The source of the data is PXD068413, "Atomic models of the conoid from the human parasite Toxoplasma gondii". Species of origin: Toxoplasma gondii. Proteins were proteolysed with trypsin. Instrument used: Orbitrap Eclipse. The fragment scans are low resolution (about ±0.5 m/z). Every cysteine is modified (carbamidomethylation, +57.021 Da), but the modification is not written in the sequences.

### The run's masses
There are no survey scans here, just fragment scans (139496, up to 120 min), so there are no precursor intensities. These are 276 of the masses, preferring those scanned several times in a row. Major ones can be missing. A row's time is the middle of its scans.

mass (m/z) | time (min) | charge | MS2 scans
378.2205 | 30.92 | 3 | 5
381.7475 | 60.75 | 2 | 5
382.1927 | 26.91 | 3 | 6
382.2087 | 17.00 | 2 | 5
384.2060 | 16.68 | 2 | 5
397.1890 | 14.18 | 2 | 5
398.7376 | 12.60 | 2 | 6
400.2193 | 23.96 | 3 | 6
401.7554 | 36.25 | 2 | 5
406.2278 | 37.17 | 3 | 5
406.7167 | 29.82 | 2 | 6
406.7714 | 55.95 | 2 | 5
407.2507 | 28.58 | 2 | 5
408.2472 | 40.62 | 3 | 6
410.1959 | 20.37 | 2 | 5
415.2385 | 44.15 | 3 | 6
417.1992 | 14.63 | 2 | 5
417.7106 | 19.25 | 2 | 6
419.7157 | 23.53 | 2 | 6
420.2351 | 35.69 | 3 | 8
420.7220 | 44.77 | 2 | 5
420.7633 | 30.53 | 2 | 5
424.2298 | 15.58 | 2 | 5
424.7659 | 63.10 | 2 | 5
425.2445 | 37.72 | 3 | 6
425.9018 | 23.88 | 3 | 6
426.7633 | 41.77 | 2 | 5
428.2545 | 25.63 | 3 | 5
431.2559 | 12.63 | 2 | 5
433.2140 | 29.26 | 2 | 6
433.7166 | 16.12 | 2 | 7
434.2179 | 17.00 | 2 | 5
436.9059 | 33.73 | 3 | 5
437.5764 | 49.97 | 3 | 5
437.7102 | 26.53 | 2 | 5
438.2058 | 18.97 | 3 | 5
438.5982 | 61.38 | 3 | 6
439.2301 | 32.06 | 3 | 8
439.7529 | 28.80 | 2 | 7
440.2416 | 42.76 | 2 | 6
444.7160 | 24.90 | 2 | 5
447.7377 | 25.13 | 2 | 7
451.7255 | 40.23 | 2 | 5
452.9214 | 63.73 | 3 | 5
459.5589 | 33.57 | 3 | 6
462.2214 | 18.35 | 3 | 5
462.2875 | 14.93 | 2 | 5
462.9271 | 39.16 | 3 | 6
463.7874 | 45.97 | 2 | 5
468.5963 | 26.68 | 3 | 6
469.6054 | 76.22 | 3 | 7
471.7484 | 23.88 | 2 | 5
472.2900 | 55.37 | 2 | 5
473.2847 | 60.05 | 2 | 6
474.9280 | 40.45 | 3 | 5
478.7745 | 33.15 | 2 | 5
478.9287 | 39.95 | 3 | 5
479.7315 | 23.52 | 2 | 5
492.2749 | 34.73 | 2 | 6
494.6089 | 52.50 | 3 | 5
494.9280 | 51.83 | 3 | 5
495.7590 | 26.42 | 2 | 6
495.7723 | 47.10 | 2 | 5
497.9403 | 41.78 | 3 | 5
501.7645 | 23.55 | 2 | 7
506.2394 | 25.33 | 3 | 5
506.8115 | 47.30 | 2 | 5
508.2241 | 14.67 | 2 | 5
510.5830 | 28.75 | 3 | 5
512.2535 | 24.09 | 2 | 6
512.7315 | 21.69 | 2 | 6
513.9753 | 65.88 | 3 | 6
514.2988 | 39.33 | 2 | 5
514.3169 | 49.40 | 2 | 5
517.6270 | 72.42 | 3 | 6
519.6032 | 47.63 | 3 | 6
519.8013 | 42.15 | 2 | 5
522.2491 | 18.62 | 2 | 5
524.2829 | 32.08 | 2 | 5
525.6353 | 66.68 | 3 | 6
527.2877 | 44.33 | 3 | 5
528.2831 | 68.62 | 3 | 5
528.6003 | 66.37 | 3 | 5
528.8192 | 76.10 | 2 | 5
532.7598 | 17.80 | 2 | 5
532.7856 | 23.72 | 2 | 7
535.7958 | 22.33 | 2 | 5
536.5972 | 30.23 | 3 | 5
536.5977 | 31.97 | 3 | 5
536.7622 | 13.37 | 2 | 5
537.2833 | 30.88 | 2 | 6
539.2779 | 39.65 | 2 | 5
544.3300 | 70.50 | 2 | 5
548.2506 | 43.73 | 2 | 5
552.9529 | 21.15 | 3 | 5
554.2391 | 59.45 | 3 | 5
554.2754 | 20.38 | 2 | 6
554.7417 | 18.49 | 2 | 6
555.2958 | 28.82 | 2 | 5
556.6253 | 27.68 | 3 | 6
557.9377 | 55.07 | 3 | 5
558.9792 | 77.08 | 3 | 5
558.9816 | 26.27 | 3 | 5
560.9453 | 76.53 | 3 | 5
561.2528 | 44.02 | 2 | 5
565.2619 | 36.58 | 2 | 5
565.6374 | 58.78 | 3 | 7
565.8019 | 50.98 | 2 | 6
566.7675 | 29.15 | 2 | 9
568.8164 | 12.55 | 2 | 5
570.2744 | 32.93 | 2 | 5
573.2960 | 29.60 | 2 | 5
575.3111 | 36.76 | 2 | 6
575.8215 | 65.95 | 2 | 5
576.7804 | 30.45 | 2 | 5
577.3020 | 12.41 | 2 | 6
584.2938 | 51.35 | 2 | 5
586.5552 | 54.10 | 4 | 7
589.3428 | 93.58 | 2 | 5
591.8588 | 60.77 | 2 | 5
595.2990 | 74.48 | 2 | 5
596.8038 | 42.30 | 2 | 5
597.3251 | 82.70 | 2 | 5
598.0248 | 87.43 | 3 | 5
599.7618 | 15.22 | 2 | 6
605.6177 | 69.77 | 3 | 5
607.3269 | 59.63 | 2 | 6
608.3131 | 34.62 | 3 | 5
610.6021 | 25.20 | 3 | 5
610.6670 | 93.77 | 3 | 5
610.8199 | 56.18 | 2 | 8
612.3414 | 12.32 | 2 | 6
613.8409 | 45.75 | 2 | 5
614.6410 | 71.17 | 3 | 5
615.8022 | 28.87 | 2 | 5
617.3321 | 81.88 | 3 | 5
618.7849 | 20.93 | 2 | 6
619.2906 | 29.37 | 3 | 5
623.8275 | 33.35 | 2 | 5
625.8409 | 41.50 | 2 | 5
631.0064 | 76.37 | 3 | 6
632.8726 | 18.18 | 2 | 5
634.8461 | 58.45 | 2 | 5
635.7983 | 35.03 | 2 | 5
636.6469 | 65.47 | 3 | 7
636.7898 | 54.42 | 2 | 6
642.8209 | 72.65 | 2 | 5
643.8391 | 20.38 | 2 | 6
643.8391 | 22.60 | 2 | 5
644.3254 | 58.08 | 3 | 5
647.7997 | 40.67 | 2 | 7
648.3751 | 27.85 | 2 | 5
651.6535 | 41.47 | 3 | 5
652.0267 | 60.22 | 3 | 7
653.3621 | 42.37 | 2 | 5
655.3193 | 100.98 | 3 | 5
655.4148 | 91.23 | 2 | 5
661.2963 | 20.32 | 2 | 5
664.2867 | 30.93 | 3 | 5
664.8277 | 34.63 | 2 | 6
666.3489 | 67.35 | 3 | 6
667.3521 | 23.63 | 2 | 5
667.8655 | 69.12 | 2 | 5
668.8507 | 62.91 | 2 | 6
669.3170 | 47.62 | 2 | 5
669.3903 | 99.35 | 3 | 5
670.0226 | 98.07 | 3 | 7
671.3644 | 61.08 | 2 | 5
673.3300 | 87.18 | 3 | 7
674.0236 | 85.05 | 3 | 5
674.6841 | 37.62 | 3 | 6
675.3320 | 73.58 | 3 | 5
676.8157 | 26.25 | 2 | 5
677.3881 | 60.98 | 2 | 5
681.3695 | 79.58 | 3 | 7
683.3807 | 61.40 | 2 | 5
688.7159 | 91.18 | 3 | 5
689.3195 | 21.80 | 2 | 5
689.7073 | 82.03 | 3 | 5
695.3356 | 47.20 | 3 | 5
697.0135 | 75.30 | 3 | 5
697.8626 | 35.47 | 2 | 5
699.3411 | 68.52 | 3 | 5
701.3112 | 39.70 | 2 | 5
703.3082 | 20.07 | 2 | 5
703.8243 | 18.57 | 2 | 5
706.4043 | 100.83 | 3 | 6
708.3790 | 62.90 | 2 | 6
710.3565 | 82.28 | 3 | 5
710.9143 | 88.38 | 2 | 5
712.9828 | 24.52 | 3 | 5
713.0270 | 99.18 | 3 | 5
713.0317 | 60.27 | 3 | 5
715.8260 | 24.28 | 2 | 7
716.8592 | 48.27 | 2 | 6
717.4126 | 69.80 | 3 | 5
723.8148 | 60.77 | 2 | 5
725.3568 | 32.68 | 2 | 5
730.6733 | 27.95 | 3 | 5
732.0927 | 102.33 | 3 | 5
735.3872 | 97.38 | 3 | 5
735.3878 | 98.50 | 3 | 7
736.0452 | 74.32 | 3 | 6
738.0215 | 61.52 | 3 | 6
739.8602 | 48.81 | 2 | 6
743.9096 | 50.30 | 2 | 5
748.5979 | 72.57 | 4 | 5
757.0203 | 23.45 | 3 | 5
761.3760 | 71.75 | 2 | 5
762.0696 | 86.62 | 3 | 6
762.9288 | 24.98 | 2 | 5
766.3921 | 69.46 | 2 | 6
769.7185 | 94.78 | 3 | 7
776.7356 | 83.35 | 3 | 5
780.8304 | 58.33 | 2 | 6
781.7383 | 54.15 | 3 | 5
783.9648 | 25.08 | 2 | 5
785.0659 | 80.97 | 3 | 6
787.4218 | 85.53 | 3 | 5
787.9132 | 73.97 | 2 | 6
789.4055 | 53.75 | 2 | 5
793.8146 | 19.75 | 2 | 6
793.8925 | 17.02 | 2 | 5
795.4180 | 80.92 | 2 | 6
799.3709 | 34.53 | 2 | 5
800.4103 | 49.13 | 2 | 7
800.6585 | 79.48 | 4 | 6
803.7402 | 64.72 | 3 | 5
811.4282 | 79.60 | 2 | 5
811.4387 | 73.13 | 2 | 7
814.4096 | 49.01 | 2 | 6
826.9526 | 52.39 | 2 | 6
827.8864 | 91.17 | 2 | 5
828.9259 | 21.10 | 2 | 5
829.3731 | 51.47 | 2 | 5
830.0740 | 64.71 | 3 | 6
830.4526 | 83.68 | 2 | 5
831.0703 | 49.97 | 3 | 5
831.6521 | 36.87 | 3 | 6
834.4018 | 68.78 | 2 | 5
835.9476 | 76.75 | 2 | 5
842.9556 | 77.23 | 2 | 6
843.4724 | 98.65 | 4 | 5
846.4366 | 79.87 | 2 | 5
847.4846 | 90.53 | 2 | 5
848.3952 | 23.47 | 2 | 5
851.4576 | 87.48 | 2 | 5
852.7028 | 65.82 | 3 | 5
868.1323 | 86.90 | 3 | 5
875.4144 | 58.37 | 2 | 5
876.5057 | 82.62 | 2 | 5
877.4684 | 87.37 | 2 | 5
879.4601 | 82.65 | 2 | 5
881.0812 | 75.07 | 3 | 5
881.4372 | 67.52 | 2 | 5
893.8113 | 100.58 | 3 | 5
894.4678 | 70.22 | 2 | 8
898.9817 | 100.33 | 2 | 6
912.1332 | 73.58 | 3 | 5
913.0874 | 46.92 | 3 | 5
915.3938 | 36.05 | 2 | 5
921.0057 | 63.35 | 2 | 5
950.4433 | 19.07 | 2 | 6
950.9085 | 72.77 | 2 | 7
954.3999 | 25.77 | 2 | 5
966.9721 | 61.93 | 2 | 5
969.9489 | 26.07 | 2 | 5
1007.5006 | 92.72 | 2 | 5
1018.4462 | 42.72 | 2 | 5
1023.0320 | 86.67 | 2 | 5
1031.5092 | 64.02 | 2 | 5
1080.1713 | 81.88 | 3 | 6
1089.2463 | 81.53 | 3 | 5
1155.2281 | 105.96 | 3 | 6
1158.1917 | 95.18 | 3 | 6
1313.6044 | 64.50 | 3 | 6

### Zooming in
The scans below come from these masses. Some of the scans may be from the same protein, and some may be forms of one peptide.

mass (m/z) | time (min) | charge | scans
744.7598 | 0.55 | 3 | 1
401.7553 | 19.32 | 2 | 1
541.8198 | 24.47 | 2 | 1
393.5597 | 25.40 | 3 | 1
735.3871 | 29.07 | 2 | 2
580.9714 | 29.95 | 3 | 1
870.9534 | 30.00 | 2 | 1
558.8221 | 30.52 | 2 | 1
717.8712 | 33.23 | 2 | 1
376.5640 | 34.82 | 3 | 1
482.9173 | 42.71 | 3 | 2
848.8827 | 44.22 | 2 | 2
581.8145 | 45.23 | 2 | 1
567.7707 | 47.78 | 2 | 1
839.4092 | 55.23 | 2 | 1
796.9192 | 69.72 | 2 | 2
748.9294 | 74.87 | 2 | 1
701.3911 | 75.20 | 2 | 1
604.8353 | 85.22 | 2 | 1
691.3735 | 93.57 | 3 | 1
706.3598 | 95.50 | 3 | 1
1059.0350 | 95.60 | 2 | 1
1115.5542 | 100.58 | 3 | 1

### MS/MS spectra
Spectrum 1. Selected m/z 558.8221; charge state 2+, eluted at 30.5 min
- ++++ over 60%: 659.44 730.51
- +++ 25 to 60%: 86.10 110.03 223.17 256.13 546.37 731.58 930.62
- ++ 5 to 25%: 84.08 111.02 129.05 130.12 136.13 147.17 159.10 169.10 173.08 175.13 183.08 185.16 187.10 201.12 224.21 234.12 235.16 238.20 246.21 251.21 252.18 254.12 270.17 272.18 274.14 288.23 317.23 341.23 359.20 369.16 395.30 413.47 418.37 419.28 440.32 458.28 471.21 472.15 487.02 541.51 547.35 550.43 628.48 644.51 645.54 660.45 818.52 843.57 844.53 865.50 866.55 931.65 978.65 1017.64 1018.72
Shortlist:
#1 VSSLALQTAAR	0.99
Peak identities: 86.10 -> immonium L/I, 159.10 -> a2, 169.10 -> b2-H2O, 175.13 -> y1, 187.10 -> b2, 256.13 -> b3-H2O, 274.14 -> b3, 317.23 -> y3, 359.20 -> a4, 369.16 -> b4-H2O, 413.47 -> y8-H2O^2, 418.37 -> y4, 419.28 -> y4+i, 440.32 -> b5-H2O, 458.28 -> b5, 546.37 -> y5, 547.35 -> y5+i, 659.44 -> y6, 660.45 -> y6+i, 730.51 -> y7, 731.58 -> y7+i, 843.57 -> y8, 844.53 -> y8+i, 930.62 -> y9, 931.65 -> y9+i, 1017.64 -> y10, 1018.72 -> y10+i

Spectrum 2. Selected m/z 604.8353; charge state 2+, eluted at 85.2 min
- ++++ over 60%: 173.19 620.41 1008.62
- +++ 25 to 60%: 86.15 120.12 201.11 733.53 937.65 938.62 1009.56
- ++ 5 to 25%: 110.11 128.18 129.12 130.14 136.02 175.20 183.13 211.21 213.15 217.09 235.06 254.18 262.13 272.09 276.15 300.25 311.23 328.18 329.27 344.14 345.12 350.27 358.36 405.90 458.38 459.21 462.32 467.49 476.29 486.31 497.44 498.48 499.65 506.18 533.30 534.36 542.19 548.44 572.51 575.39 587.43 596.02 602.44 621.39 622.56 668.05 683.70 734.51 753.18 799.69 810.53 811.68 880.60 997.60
Shortlist:
#1 SIAGFLSALSSR	0.99
Peak identities: 86.15 -> immonium L/I, 120.12 -> immonium F, 173.19 -> a2, 175.20 -> y1, 183.13 -> b2-H2O, 201.11 -> b2, 254.18 -> b3-H2O, 262.13 -> y2, 272.09 -> b3, 311.23 -> b4-H2O, 458.38 -> b5-H2O, 462.32 -> y4, 476.29 -> b5, 533.30 -> y5, 534.36 -> y5+i, 596.02 -> p-H2O^2, 602.44 -> y6-H2O, 620.41 -> y6, 621.39 -> y6+i, 733.53 -> y7, 734.51 -> y7+i, 880.60 -> y8, 937.65 -> y9, 938.62 -> y9+i, 1008.62 -> y10, 1009.56 -> y10+i

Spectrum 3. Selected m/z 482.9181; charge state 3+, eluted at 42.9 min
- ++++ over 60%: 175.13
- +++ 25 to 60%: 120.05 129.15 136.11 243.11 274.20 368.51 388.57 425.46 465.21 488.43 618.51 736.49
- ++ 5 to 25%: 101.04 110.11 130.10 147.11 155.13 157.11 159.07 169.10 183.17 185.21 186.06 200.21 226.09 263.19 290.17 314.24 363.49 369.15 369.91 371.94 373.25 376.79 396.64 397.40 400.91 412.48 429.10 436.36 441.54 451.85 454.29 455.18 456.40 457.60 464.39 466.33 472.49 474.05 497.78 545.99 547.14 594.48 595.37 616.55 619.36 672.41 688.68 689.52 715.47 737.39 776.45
Shortlist: no reliable match

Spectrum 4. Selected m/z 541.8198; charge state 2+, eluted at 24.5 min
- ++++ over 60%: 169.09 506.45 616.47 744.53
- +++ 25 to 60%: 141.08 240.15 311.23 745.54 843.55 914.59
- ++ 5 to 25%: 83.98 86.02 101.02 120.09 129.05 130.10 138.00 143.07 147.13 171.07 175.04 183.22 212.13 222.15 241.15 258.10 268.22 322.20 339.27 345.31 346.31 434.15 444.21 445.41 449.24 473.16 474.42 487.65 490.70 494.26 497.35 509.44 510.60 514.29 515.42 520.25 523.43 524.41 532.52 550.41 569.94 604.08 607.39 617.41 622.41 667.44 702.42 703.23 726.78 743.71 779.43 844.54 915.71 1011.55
Shortlist:
#1 APAVQTAVVAR	0.99
Peak identities: 141.08 -> a2, 169.09 -> b2, 175.04 -> y1, 212.13 -> a3, 222.15 -> b3-H2O, 240.15 -> b3, 258.10 -> y5^2, 311.23 -> a4, 322.20 -> b4-NH3, 339.27 -> b4, 345.31 -> y3, 444.21 -> y4, 449.24 -> b5-H2O, 497.35 -> y5-H2O or y10-H2O^2, 506.45 -> y10^2, 515.42 -> y5, 550.41 -> b6-H2O, 616.47 -> y6, 617.41 -> y6+i, 622.41 -> b7-NH3, 744.53 -> y7, 745.54 -> y7+i, 843.55 -> y8, 844.54 -> y8+i, 914.59 -> y9, 915.71 -> y9+i, 1011.55 -> y10

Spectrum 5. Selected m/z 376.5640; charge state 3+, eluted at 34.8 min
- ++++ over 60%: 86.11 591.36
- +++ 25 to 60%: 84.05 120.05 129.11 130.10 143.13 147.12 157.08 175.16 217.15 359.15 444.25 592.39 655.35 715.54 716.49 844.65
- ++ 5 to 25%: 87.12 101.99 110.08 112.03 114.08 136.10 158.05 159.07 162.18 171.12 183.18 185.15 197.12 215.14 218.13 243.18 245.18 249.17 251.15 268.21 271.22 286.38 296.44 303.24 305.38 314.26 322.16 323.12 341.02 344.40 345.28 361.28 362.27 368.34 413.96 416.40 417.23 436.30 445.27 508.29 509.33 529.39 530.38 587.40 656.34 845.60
Shortlist: not identified

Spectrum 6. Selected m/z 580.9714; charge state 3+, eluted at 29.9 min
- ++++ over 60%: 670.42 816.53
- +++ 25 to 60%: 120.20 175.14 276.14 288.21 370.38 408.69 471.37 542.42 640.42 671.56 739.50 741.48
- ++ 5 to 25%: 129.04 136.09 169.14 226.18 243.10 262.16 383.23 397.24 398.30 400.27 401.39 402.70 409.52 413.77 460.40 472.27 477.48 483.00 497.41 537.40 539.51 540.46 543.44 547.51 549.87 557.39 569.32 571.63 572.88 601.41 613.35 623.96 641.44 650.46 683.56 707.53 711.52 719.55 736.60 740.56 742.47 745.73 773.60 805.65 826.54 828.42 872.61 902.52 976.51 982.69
Shortlist:
#1 DRSPLAVSSSAGAAAPQR	0.99
Peak identities: 175.14 -> y1, 370.38 -> b7^2, 383.23 -> y3-NH3, 400.27 -> y3, 413.77 -> b8^2, 471.37 -> y4, 472.27 -> y4+i, 542.42 -> y5, 543.44 -> y5+i, 569.32 -> b5, 613.35 -> y6, 640.42 -> b6, 641.44 -> b6+i, 670.42 -> y7, 739.50 -> b7, 740.56 -> b7+i, 741.48 -> y8, 742.47 -> y8+i, 826.54 -> b8, 828.42 -> y9

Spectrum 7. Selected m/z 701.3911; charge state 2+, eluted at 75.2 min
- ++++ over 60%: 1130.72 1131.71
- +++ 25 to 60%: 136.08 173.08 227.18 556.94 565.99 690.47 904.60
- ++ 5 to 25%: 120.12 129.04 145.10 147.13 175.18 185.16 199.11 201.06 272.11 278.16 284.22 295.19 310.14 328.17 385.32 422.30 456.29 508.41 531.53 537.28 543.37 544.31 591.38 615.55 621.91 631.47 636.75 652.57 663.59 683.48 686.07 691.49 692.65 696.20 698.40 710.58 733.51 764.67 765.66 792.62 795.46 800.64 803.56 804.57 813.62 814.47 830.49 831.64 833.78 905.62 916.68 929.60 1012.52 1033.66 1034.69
Shortlist:
#1 TAVPETLFSAPLR	0.99
Peak identities: 120.12 -> immonium F, 145.10 -> a2, 173.08 -> b2, 175.18 -> y1, 272.11 -> b3, 385.32 -> y3, 456.29 -> y4, 543.37 -> y5, 565.99 -> y10^2, 615.55 -> y11^2, 690.47 -> y6, 691.49 -> y6+i, 803.56 -> y7, 804.57 -> y7+i, 904.60 -> y8, 905.62 -> y8+i, 1033.66 -> y9, 1034.69 -> y9+i, 1130.72 -> y10, 1131.71 -> y10+i

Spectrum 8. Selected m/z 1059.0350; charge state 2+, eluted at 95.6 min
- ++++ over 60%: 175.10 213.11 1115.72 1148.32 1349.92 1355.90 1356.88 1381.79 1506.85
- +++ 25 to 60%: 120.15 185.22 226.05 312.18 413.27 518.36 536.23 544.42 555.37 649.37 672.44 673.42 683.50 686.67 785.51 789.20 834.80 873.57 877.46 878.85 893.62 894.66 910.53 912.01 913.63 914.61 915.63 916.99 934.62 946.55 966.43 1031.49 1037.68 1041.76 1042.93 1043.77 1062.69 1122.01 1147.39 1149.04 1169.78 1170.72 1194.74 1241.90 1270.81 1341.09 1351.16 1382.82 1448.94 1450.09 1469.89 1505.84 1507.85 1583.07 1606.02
Shortlist:
#1 DGFSELLDAQQQLQQLQR	0.99
Peak identities: 120.15 -> immonium F, 175.10 -> y1, 518.36 -> b5-H2O, 536.23 -> b5, 544.42 -> y4, 649.37 -> b6, 672.44 -> y5, 785.51 -> y6, 877.46 -> b8, 913.63 -> y7, 914.61 -> y7+i, 1041.76 -> y8, 1042.93 -> y8+i, 1169.78 -> y9, 1170.72 -> y9+i, 1355.90 -> y11, 1356.88 -> y11+i

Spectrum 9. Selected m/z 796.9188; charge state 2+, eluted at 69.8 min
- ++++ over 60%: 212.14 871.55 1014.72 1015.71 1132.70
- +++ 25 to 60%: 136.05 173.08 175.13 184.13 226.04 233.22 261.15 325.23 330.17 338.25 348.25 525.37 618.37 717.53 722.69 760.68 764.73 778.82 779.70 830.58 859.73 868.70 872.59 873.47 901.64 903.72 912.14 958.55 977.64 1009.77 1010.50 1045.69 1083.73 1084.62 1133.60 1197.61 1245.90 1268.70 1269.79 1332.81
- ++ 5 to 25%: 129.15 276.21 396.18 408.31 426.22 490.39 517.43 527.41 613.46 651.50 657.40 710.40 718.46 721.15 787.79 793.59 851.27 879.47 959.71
Shortlist:
#1 LFSISSSPSVALNDR	0.99
Peak identities: 175.13 -> y1, 233.22 -> a2, 261.15 -> b2, 330.17 -> b3-H2O, 348.25 -> b3, 517.43 -> y4, 787.79 -> p-H2O^2, 871.55 -> y8, 872.59 -> y8+i, 958.55 -> y9, 959.71 -> y9+i, 1045.69 -> y10, 1132.70 -> y11, 1133.60 -> y11+i, 1245.90 -> y12, 1332.81 -> y13

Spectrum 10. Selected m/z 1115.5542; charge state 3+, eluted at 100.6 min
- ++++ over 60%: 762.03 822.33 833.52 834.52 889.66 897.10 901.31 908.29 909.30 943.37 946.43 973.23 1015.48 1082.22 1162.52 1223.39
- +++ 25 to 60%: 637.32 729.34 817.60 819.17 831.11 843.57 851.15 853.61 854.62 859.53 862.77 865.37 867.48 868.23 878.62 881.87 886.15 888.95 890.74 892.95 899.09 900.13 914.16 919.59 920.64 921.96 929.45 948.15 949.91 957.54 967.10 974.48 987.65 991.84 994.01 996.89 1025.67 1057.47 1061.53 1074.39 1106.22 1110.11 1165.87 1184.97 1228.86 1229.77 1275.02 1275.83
Shortlist: no reliable match

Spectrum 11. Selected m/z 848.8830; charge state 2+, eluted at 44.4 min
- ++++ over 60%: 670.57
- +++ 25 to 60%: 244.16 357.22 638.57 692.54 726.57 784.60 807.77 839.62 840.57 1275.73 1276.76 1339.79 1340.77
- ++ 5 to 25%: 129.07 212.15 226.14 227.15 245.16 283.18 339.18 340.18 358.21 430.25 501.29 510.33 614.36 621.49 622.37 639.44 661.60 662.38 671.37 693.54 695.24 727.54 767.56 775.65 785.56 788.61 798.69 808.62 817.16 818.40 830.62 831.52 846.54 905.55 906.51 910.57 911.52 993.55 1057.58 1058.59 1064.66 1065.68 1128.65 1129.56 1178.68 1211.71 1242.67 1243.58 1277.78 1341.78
Shortlist: not identified

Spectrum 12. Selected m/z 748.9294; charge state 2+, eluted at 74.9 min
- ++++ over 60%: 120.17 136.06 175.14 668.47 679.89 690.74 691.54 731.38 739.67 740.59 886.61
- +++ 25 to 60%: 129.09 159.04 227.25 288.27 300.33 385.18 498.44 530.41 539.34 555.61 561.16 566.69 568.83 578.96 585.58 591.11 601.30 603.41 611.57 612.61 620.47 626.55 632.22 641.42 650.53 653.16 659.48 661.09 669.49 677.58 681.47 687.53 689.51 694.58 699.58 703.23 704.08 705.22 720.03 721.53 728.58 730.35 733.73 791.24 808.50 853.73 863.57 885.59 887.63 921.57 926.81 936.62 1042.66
Shortlist: no reliable match

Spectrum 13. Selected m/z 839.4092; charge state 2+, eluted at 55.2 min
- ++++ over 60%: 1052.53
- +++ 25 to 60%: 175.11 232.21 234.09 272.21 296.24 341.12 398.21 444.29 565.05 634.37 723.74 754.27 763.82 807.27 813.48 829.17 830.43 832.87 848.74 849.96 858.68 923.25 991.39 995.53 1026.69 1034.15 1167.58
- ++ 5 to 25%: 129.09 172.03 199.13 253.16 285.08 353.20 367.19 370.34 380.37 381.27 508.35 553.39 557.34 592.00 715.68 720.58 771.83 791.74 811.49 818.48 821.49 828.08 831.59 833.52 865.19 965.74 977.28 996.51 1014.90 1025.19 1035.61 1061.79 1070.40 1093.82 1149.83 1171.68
Shortlist:
#1 LLNGLDGPSGGSGDGFSK	0.99
Peak identities: 129.09 -> y1-H2O, 199.13 -> a2, 234.09 -> y2, 341.12 -> b3, 370.34 -> a4, 380.37 -> b4-H2O, 381.27 -> y3 or b4-NH3, 398.21 -> b4, 553.39 -> y5, 754.27 -> y8, 811.49 -> y9, 830.43 -> p-H2O^2, 995.53 -> y11, 996.51 -> y11+i, 1052.53 -> y12, 1167.58 -> y13

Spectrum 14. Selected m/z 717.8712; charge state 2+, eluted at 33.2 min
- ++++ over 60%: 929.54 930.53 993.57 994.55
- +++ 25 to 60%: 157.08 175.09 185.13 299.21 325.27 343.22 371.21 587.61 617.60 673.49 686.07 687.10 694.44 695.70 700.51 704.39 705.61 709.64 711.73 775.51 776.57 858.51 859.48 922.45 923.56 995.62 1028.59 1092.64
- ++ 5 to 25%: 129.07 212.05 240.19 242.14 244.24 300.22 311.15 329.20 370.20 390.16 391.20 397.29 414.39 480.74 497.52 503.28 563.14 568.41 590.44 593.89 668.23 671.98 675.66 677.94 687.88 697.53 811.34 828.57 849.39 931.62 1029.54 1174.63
Shortlist:
#1 LAGTVAM[Oxidation]ANSLAGSR	0.99
Peak identities: 157.08 -> a2 or y1-H2O, 175.09 -> y1, 185.13 -> b2, 242.14 -> b3, 325.27 -> b4-H2O, 343.22 -> b4, 390.16 -> y4, 414.39 -> a5, 497.52 -> y10^2, 503.28 -> y5, 590.44 -> y6, 704.39 -> y7, 775.51 -> y8, 922.45 -> y9, 993.57 -> y10, 994.55 -> y10+i, 1028.59 -> b11-NH3, 1029.54 -> b11-NH3+i, 1092.64 -> y11

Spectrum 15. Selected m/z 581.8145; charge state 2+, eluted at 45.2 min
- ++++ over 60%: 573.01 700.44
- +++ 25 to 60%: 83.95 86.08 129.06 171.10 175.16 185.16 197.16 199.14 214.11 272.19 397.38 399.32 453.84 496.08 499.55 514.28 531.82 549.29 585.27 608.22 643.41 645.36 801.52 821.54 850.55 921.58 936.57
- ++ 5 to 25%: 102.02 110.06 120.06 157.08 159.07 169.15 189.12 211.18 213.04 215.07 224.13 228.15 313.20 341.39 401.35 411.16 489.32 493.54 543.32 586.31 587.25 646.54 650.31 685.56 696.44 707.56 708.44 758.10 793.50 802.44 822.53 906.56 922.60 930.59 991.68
Shortlist:
#1 QLAGPFSTVSR	0.99
Peak identities: 86.08 -> immonium L/I, 120.06 -> immonium F, 175.16 -> y1, 214.11 -> a2, 224.13 -> b2-H2O, 313.20 -> b3, 397.38 -> y7^2, 549.29 -> y5, 573.01 -> p-H2O^2, 696.44 -> y6, 793.50 -> y7, 850.55 -> y8, 921.58 -> y9, 922.60 -> y9+i

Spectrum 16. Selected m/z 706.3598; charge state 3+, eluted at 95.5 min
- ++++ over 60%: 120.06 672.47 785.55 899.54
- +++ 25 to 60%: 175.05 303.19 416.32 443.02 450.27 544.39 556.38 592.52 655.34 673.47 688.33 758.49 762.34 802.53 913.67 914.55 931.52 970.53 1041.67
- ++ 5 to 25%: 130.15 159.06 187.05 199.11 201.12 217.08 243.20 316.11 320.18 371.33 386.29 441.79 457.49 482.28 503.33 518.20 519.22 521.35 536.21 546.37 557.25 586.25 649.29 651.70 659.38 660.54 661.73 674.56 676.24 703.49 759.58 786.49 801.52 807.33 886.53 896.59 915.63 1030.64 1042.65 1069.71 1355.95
The same neutral mass as scan 8, at another charge and at about the same time. Recurring here: scan 8's b5, b6, y1, y4, y5, y6, y7 and y8.
Shortlist:
#1 DGFSELLDAQQQLQQLQR	0.99
Peak identities: 120.06 -> immonium F, 175.05 -> y1, 303.19 -> y2, 320.18 -> b3, 416.32 -> y3, 457.49 -> y7^2, 518.20 -> b5-H2O, 521.35 -> y8^2, 536.21 -> b5, 544.39 -> y4, 649.29 -> b6, 672.47 -> y5, 673.47 -> y5+i, 762.34 -> b7, 785.55 -> y6, 786.49 -> y6+i, 896.59 -> y7-NH3, 899.54 -> y15^2, 913.67 -> y7, 1041.67 -> y8, 1042.65 -> y8+i

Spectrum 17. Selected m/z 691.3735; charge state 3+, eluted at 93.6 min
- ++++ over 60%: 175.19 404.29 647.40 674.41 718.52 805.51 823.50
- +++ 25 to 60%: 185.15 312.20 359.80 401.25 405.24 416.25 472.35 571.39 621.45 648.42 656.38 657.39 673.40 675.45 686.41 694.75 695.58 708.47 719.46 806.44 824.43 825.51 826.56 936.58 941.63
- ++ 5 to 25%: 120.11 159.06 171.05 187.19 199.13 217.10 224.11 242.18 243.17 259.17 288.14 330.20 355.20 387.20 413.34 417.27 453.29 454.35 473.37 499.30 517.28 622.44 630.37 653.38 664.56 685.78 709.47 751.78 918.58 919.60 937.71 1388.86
Shortlist:
#1 DTLAAVIPTGGGTLSPGFLER	0.99
Peak identities: 120.11 -> immonium F, 175.19 -> y1, 199.13 -> b2-H2O, 217.10 -> b2, 312.20 -> b3-H2O, 330.20 -> b3, 359.80 -> y6^2, 401.25 -> b4, 472.35 -> b5, 473.37 -> b5+i, 571.39 -> b6, 621.45 -> y5, 685.78 -> p-H2O^3, 694.75 -> y14^2, 718.52 -> y6, 719.46 -> y6+i, 751.78 -> y15^2, 805.51 -> y7, 806.44 -> y7+i, 918.58 -> y8, 1388.86 -> y14

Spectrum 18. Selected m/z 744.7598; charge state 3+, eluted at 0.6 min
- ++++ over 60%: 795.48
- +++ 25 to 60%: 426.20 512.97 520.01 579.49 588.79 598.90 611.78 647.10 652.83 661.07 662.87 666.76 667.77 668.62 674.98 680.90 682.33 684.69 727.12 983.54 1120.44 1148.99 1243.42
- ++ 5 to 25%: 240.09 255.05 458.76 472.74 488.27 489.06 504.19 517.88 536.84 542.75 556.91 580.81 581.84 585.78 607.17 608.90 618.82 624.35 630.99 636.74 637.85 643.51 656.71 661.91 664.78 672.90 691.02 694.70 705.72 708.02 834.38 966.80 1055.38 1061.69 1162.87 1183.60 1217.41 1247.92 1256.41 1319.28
Shortlist: no peptide assigned

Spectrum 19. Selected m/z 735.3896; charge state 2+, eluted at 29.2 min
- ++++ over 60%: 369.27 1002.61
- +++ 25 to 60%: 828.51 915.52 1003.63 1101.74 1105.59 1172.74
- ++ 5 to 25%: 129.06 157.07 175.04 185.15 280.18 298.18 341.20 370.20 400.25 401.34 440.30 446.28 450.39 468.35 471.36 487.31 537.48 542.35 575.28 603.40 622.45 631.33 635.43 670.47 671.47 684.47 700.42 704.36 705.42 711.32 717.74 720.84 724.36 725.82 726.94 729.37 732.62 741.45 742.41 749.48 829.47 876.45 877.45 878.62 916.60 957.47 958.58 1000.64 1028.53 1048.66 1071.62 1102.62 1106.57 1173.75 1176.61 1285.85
Compared with scan 6, the neutral mass is about 271.13 Da lighter. Shared peaks include scan 6's y1, y3, y4, y5, y7, y8 and y9. Shifted by that mass: that scan's b5 to 298.18 (b3 here), b6 to 369.27 (b4 here), b7 to 468.35 (b5 here).
Shortlist:
#1 SPLAVSSSAGAAAPQR	0.99
Peak identities: 157.07 -> a2 or y1-H2O, 175.04 -> y1, 185.15 -> b2, 280.18 -> b3-H2O, 298.18 -> b3, 341.20 -> a4, 369.27 -> b4, 370.20 -> b4+i, 400.25 -> y3, 440.30 -> a5, 450.39 -> b5-H2O, 468.35 -> b5, 471.36 -> y4, 542.35 -> y5, 670.47 -> y7, 671.47 -> y7+i, 729.37 -> b8, 741.45 -> y8, 742.41 -> y8+i, 828.51 -> y9, 915.52 -> y10, 916.60 -> y10+i, 1002.61 -> y11, 1003.63 -> y11+i, 1101.74 -> y12, 1102.62 -> y12+i, 1172.74 -> y13, 1173.75 -> y13+i, 1285.85 -> y14

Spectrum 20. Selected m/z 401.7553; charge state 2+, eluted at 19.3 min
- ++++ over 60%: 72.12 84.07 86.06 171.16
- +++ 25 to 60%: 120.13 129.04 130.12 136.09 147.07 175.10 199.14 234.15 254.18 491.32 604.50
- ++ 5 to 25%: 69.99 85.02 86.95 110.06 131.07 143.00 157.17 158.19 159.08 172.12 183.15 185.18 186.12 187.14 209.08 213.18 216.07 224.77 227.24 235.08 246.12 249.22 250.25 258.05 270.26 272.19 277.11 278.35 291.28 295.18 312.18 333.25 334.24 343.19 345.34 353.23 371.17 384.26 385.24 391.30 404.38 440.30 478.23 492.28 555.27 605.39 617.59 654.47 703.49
Shortlist:
#1 VVISAVSK	0.99
Peak identities: 86.06 -> immonium L/I, 129.04 -> y1-H2O, 147.07 -> y1, 171.16 -> a2, 199.14 -> b2, 234.15 -> y2, 246.12 -> y5^2, 312.18 -> b3, 333.25 -> y3, 404.38 -> y4, 491.32 -> y5, 604.50 -> y6, 605.39 -> y6+i, 703.49 -> y7

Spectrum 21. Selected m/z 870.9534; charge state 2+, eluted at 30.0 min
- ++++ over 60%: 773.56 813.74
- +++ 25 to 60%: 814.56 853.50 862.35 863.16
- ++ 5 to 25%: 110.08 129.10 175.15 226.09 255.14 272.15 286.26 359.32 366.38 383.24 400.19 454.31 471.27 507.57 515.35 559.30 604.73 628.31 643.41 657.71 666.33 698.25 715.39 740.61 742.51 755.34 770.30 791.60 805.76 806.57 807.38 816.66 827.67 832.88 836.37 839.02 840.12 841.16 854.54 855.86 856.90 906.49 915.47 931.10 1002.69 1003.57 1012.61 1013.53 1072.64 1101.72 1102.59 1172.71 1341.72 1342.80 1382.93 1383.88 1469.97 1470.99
The same neutral mass as scan 6, in a different charge state and at about the same time. The peaks in common include that scan's y1, y3 and y4.
Shortlist:
#1 DRSPLAVSSSAGAAAPQR	0.99
Peak identities: 175.15 -> y1, 255.14 -> b2-NH3, 272.15 -> b2, 286.26 -> y2-NH3, 359.32 -> b3, 383.24 -> y3-NH3, 400.19 -> y3, 454.31 -> y4-NH3, 471.27 -> y4, 643.41 -> y14^2, 813.74 -> y17^2, 862.35 -> p-H2O^2, 915.47 -> y10, 1101.72 -> y12, 1102.59 -> y12+i, 1172.71 -> y13, 1341.72 -> b15, 1342.80 -> b15+i, 1469.97 -> y16

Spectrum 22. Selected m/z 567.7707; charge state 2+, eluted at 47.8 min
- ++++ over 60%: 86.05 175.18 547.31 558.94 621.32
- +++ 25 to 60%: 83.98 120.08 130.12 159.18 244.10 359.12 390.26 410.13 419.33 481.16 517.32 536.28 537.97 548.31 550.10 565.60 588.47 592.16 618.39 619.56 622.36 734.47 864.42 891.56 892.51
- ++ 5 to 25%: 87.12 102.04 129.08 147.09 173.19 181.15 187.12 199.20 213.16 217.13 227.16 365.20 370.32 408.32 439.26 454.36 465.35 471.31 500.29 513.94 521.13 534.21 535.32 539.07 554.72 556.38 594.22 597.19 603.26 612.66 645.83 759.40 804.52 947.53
Shortlist:
#1 ENSWAPFQR	0.65
Peak identities: 102.04 -> a1, 120.08 -> immonium F, 159.18 -> immonium W, 175.18 -> y1, 227.16 -> b2-NH3, 244.10 -> b2, 500.29 -> b4-NH3, 517.32 -> b4, 547.31 -> y4, 548.31 -> y4+i, 558.94 -> p-H2O^2, 618.39 -> y5, 619.56 -> y5+i, 804.52 -> y6, 891.56 -> y7

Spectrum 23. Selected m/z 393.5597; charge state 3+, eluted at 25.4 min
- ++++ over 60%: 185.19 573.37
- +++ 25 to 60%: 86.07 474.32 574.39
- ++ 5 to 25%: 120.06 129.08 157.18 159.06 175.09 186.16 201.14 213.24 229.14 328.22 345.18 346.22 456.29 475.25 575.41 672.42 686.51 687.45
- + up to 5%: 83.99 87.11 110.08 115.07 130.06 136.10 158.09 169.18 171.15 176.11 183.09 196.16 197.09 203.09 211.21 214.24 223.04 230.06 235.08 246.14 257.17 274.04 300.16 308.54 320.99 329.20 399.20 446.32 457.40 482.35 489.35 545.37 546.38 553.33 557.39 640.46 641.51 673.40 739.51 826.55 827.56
Shortlist:
#1 GVVPSVSAHAVR	0.90
Peak identities: 110.08 -> immonium H, 175.09 -> y1, 274.04 -> y2, 345.18 -> y3, 482.35 -> y4, 553.33 -> y5, 640.46 -> y6, 641.51 -> y6+i, 739.51 -> y7, 826.55 -> y8

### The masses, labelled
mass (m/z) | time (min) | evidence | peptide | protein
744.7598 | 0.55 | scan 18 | not assigned | -
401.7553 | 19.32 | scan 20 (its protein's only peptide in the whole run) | VVISAVSK | Transmembrane protein (A0A125YQX5) (rests on one peptide)
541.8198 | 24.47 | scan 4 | APAVQTAVVAR | Transmembrane protein (S8F4F9)
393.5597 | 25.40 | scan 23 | GVVPSVSAHAVR | Uncharacterized protein (S8GKV7)
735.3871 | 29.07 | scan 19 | SPLAVSSSAGAAAPQR | Transmembrane protein (S8F4F9)
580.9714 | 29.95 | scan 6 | DRSPLAVSSSAGAAAPQR | Transmembrane protein (S8F4F9)
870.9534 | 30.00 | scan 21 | DRSPLAVSSSAGAAAPQR | Transmembrane protein (S8F4F9)
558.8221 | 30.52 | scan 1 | VSSLALQTAAR | Transmembrane protein (S8F4F9)
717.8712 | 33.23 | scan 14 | LAGTVAM[Oxidation]ANSLAGSR | Uncharacterized protein (S8GKV7)
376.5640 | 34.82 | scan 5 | not assigned | -
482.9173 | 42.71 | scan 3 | not assigned | -
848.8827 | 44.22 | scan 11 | not assigned | -
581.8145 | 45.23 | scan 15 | QLAGPFSTVSR | Uncharacterized protein (S8GKV7)
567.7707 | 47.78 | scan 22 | ENSWAPFQR (uncertain) | Transmembrane protein (S8F4F9), if the peptide is right
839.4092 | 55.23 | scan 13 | LLNGLDGPSGGSGDGFSK | Uncharacterized protein (S8GKV7)
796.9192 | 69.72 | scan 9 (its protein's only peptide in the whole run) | LFSISSSPSVALNDR | CDP-alcohol phosphatidyltransferase (S8FDX8) (rests on one peptide)
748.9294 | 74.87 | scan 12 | not assigned | -
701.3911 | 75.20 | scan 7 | TAVPETLFSAPLR | ALP3B
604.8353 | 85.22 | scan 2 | SIAGFLSALSSR | Transmembrane protein (S8F4F9)
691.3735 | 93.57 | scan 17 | DTLAAVIPTGGGTLSPGFLER | ALP3B
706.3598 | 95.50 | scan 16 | DGFSELLDAQQQLQQLQR | Uncharacterized protein (S8GKV7)
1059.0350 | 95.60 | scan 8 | DGFSELLDAQQQLQQLQR | Uncharacterized protein (S8GKV7)
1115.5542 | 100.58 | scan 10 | not assigned | -

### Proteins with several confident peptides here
- Scans 1, 2, 4, 6, 19 and 21: 5 peptides of Transmembrane protein (TGME49_261430, S8F4F9). These scans cover residues 280-297, 325-335, 473-484 and 726-736 of its 1072 residues. Scan 22 may belong here too.
- Scans 7 and 17: 2 peptides of Actin-like protein ALP3b (ALP3B, S8G0J3). These scans cover residues 470-482 and 529-549 of its 567 residues.
- Scans 8, 13, 14, 15, 16 and 23: 5 peptides of Uncharacterized protein (TGME49_207370, S8GKV7). These scans cover residues 309-326, 674-688, 939-949, 970-981 and 1061-1078 of its 1373 residues.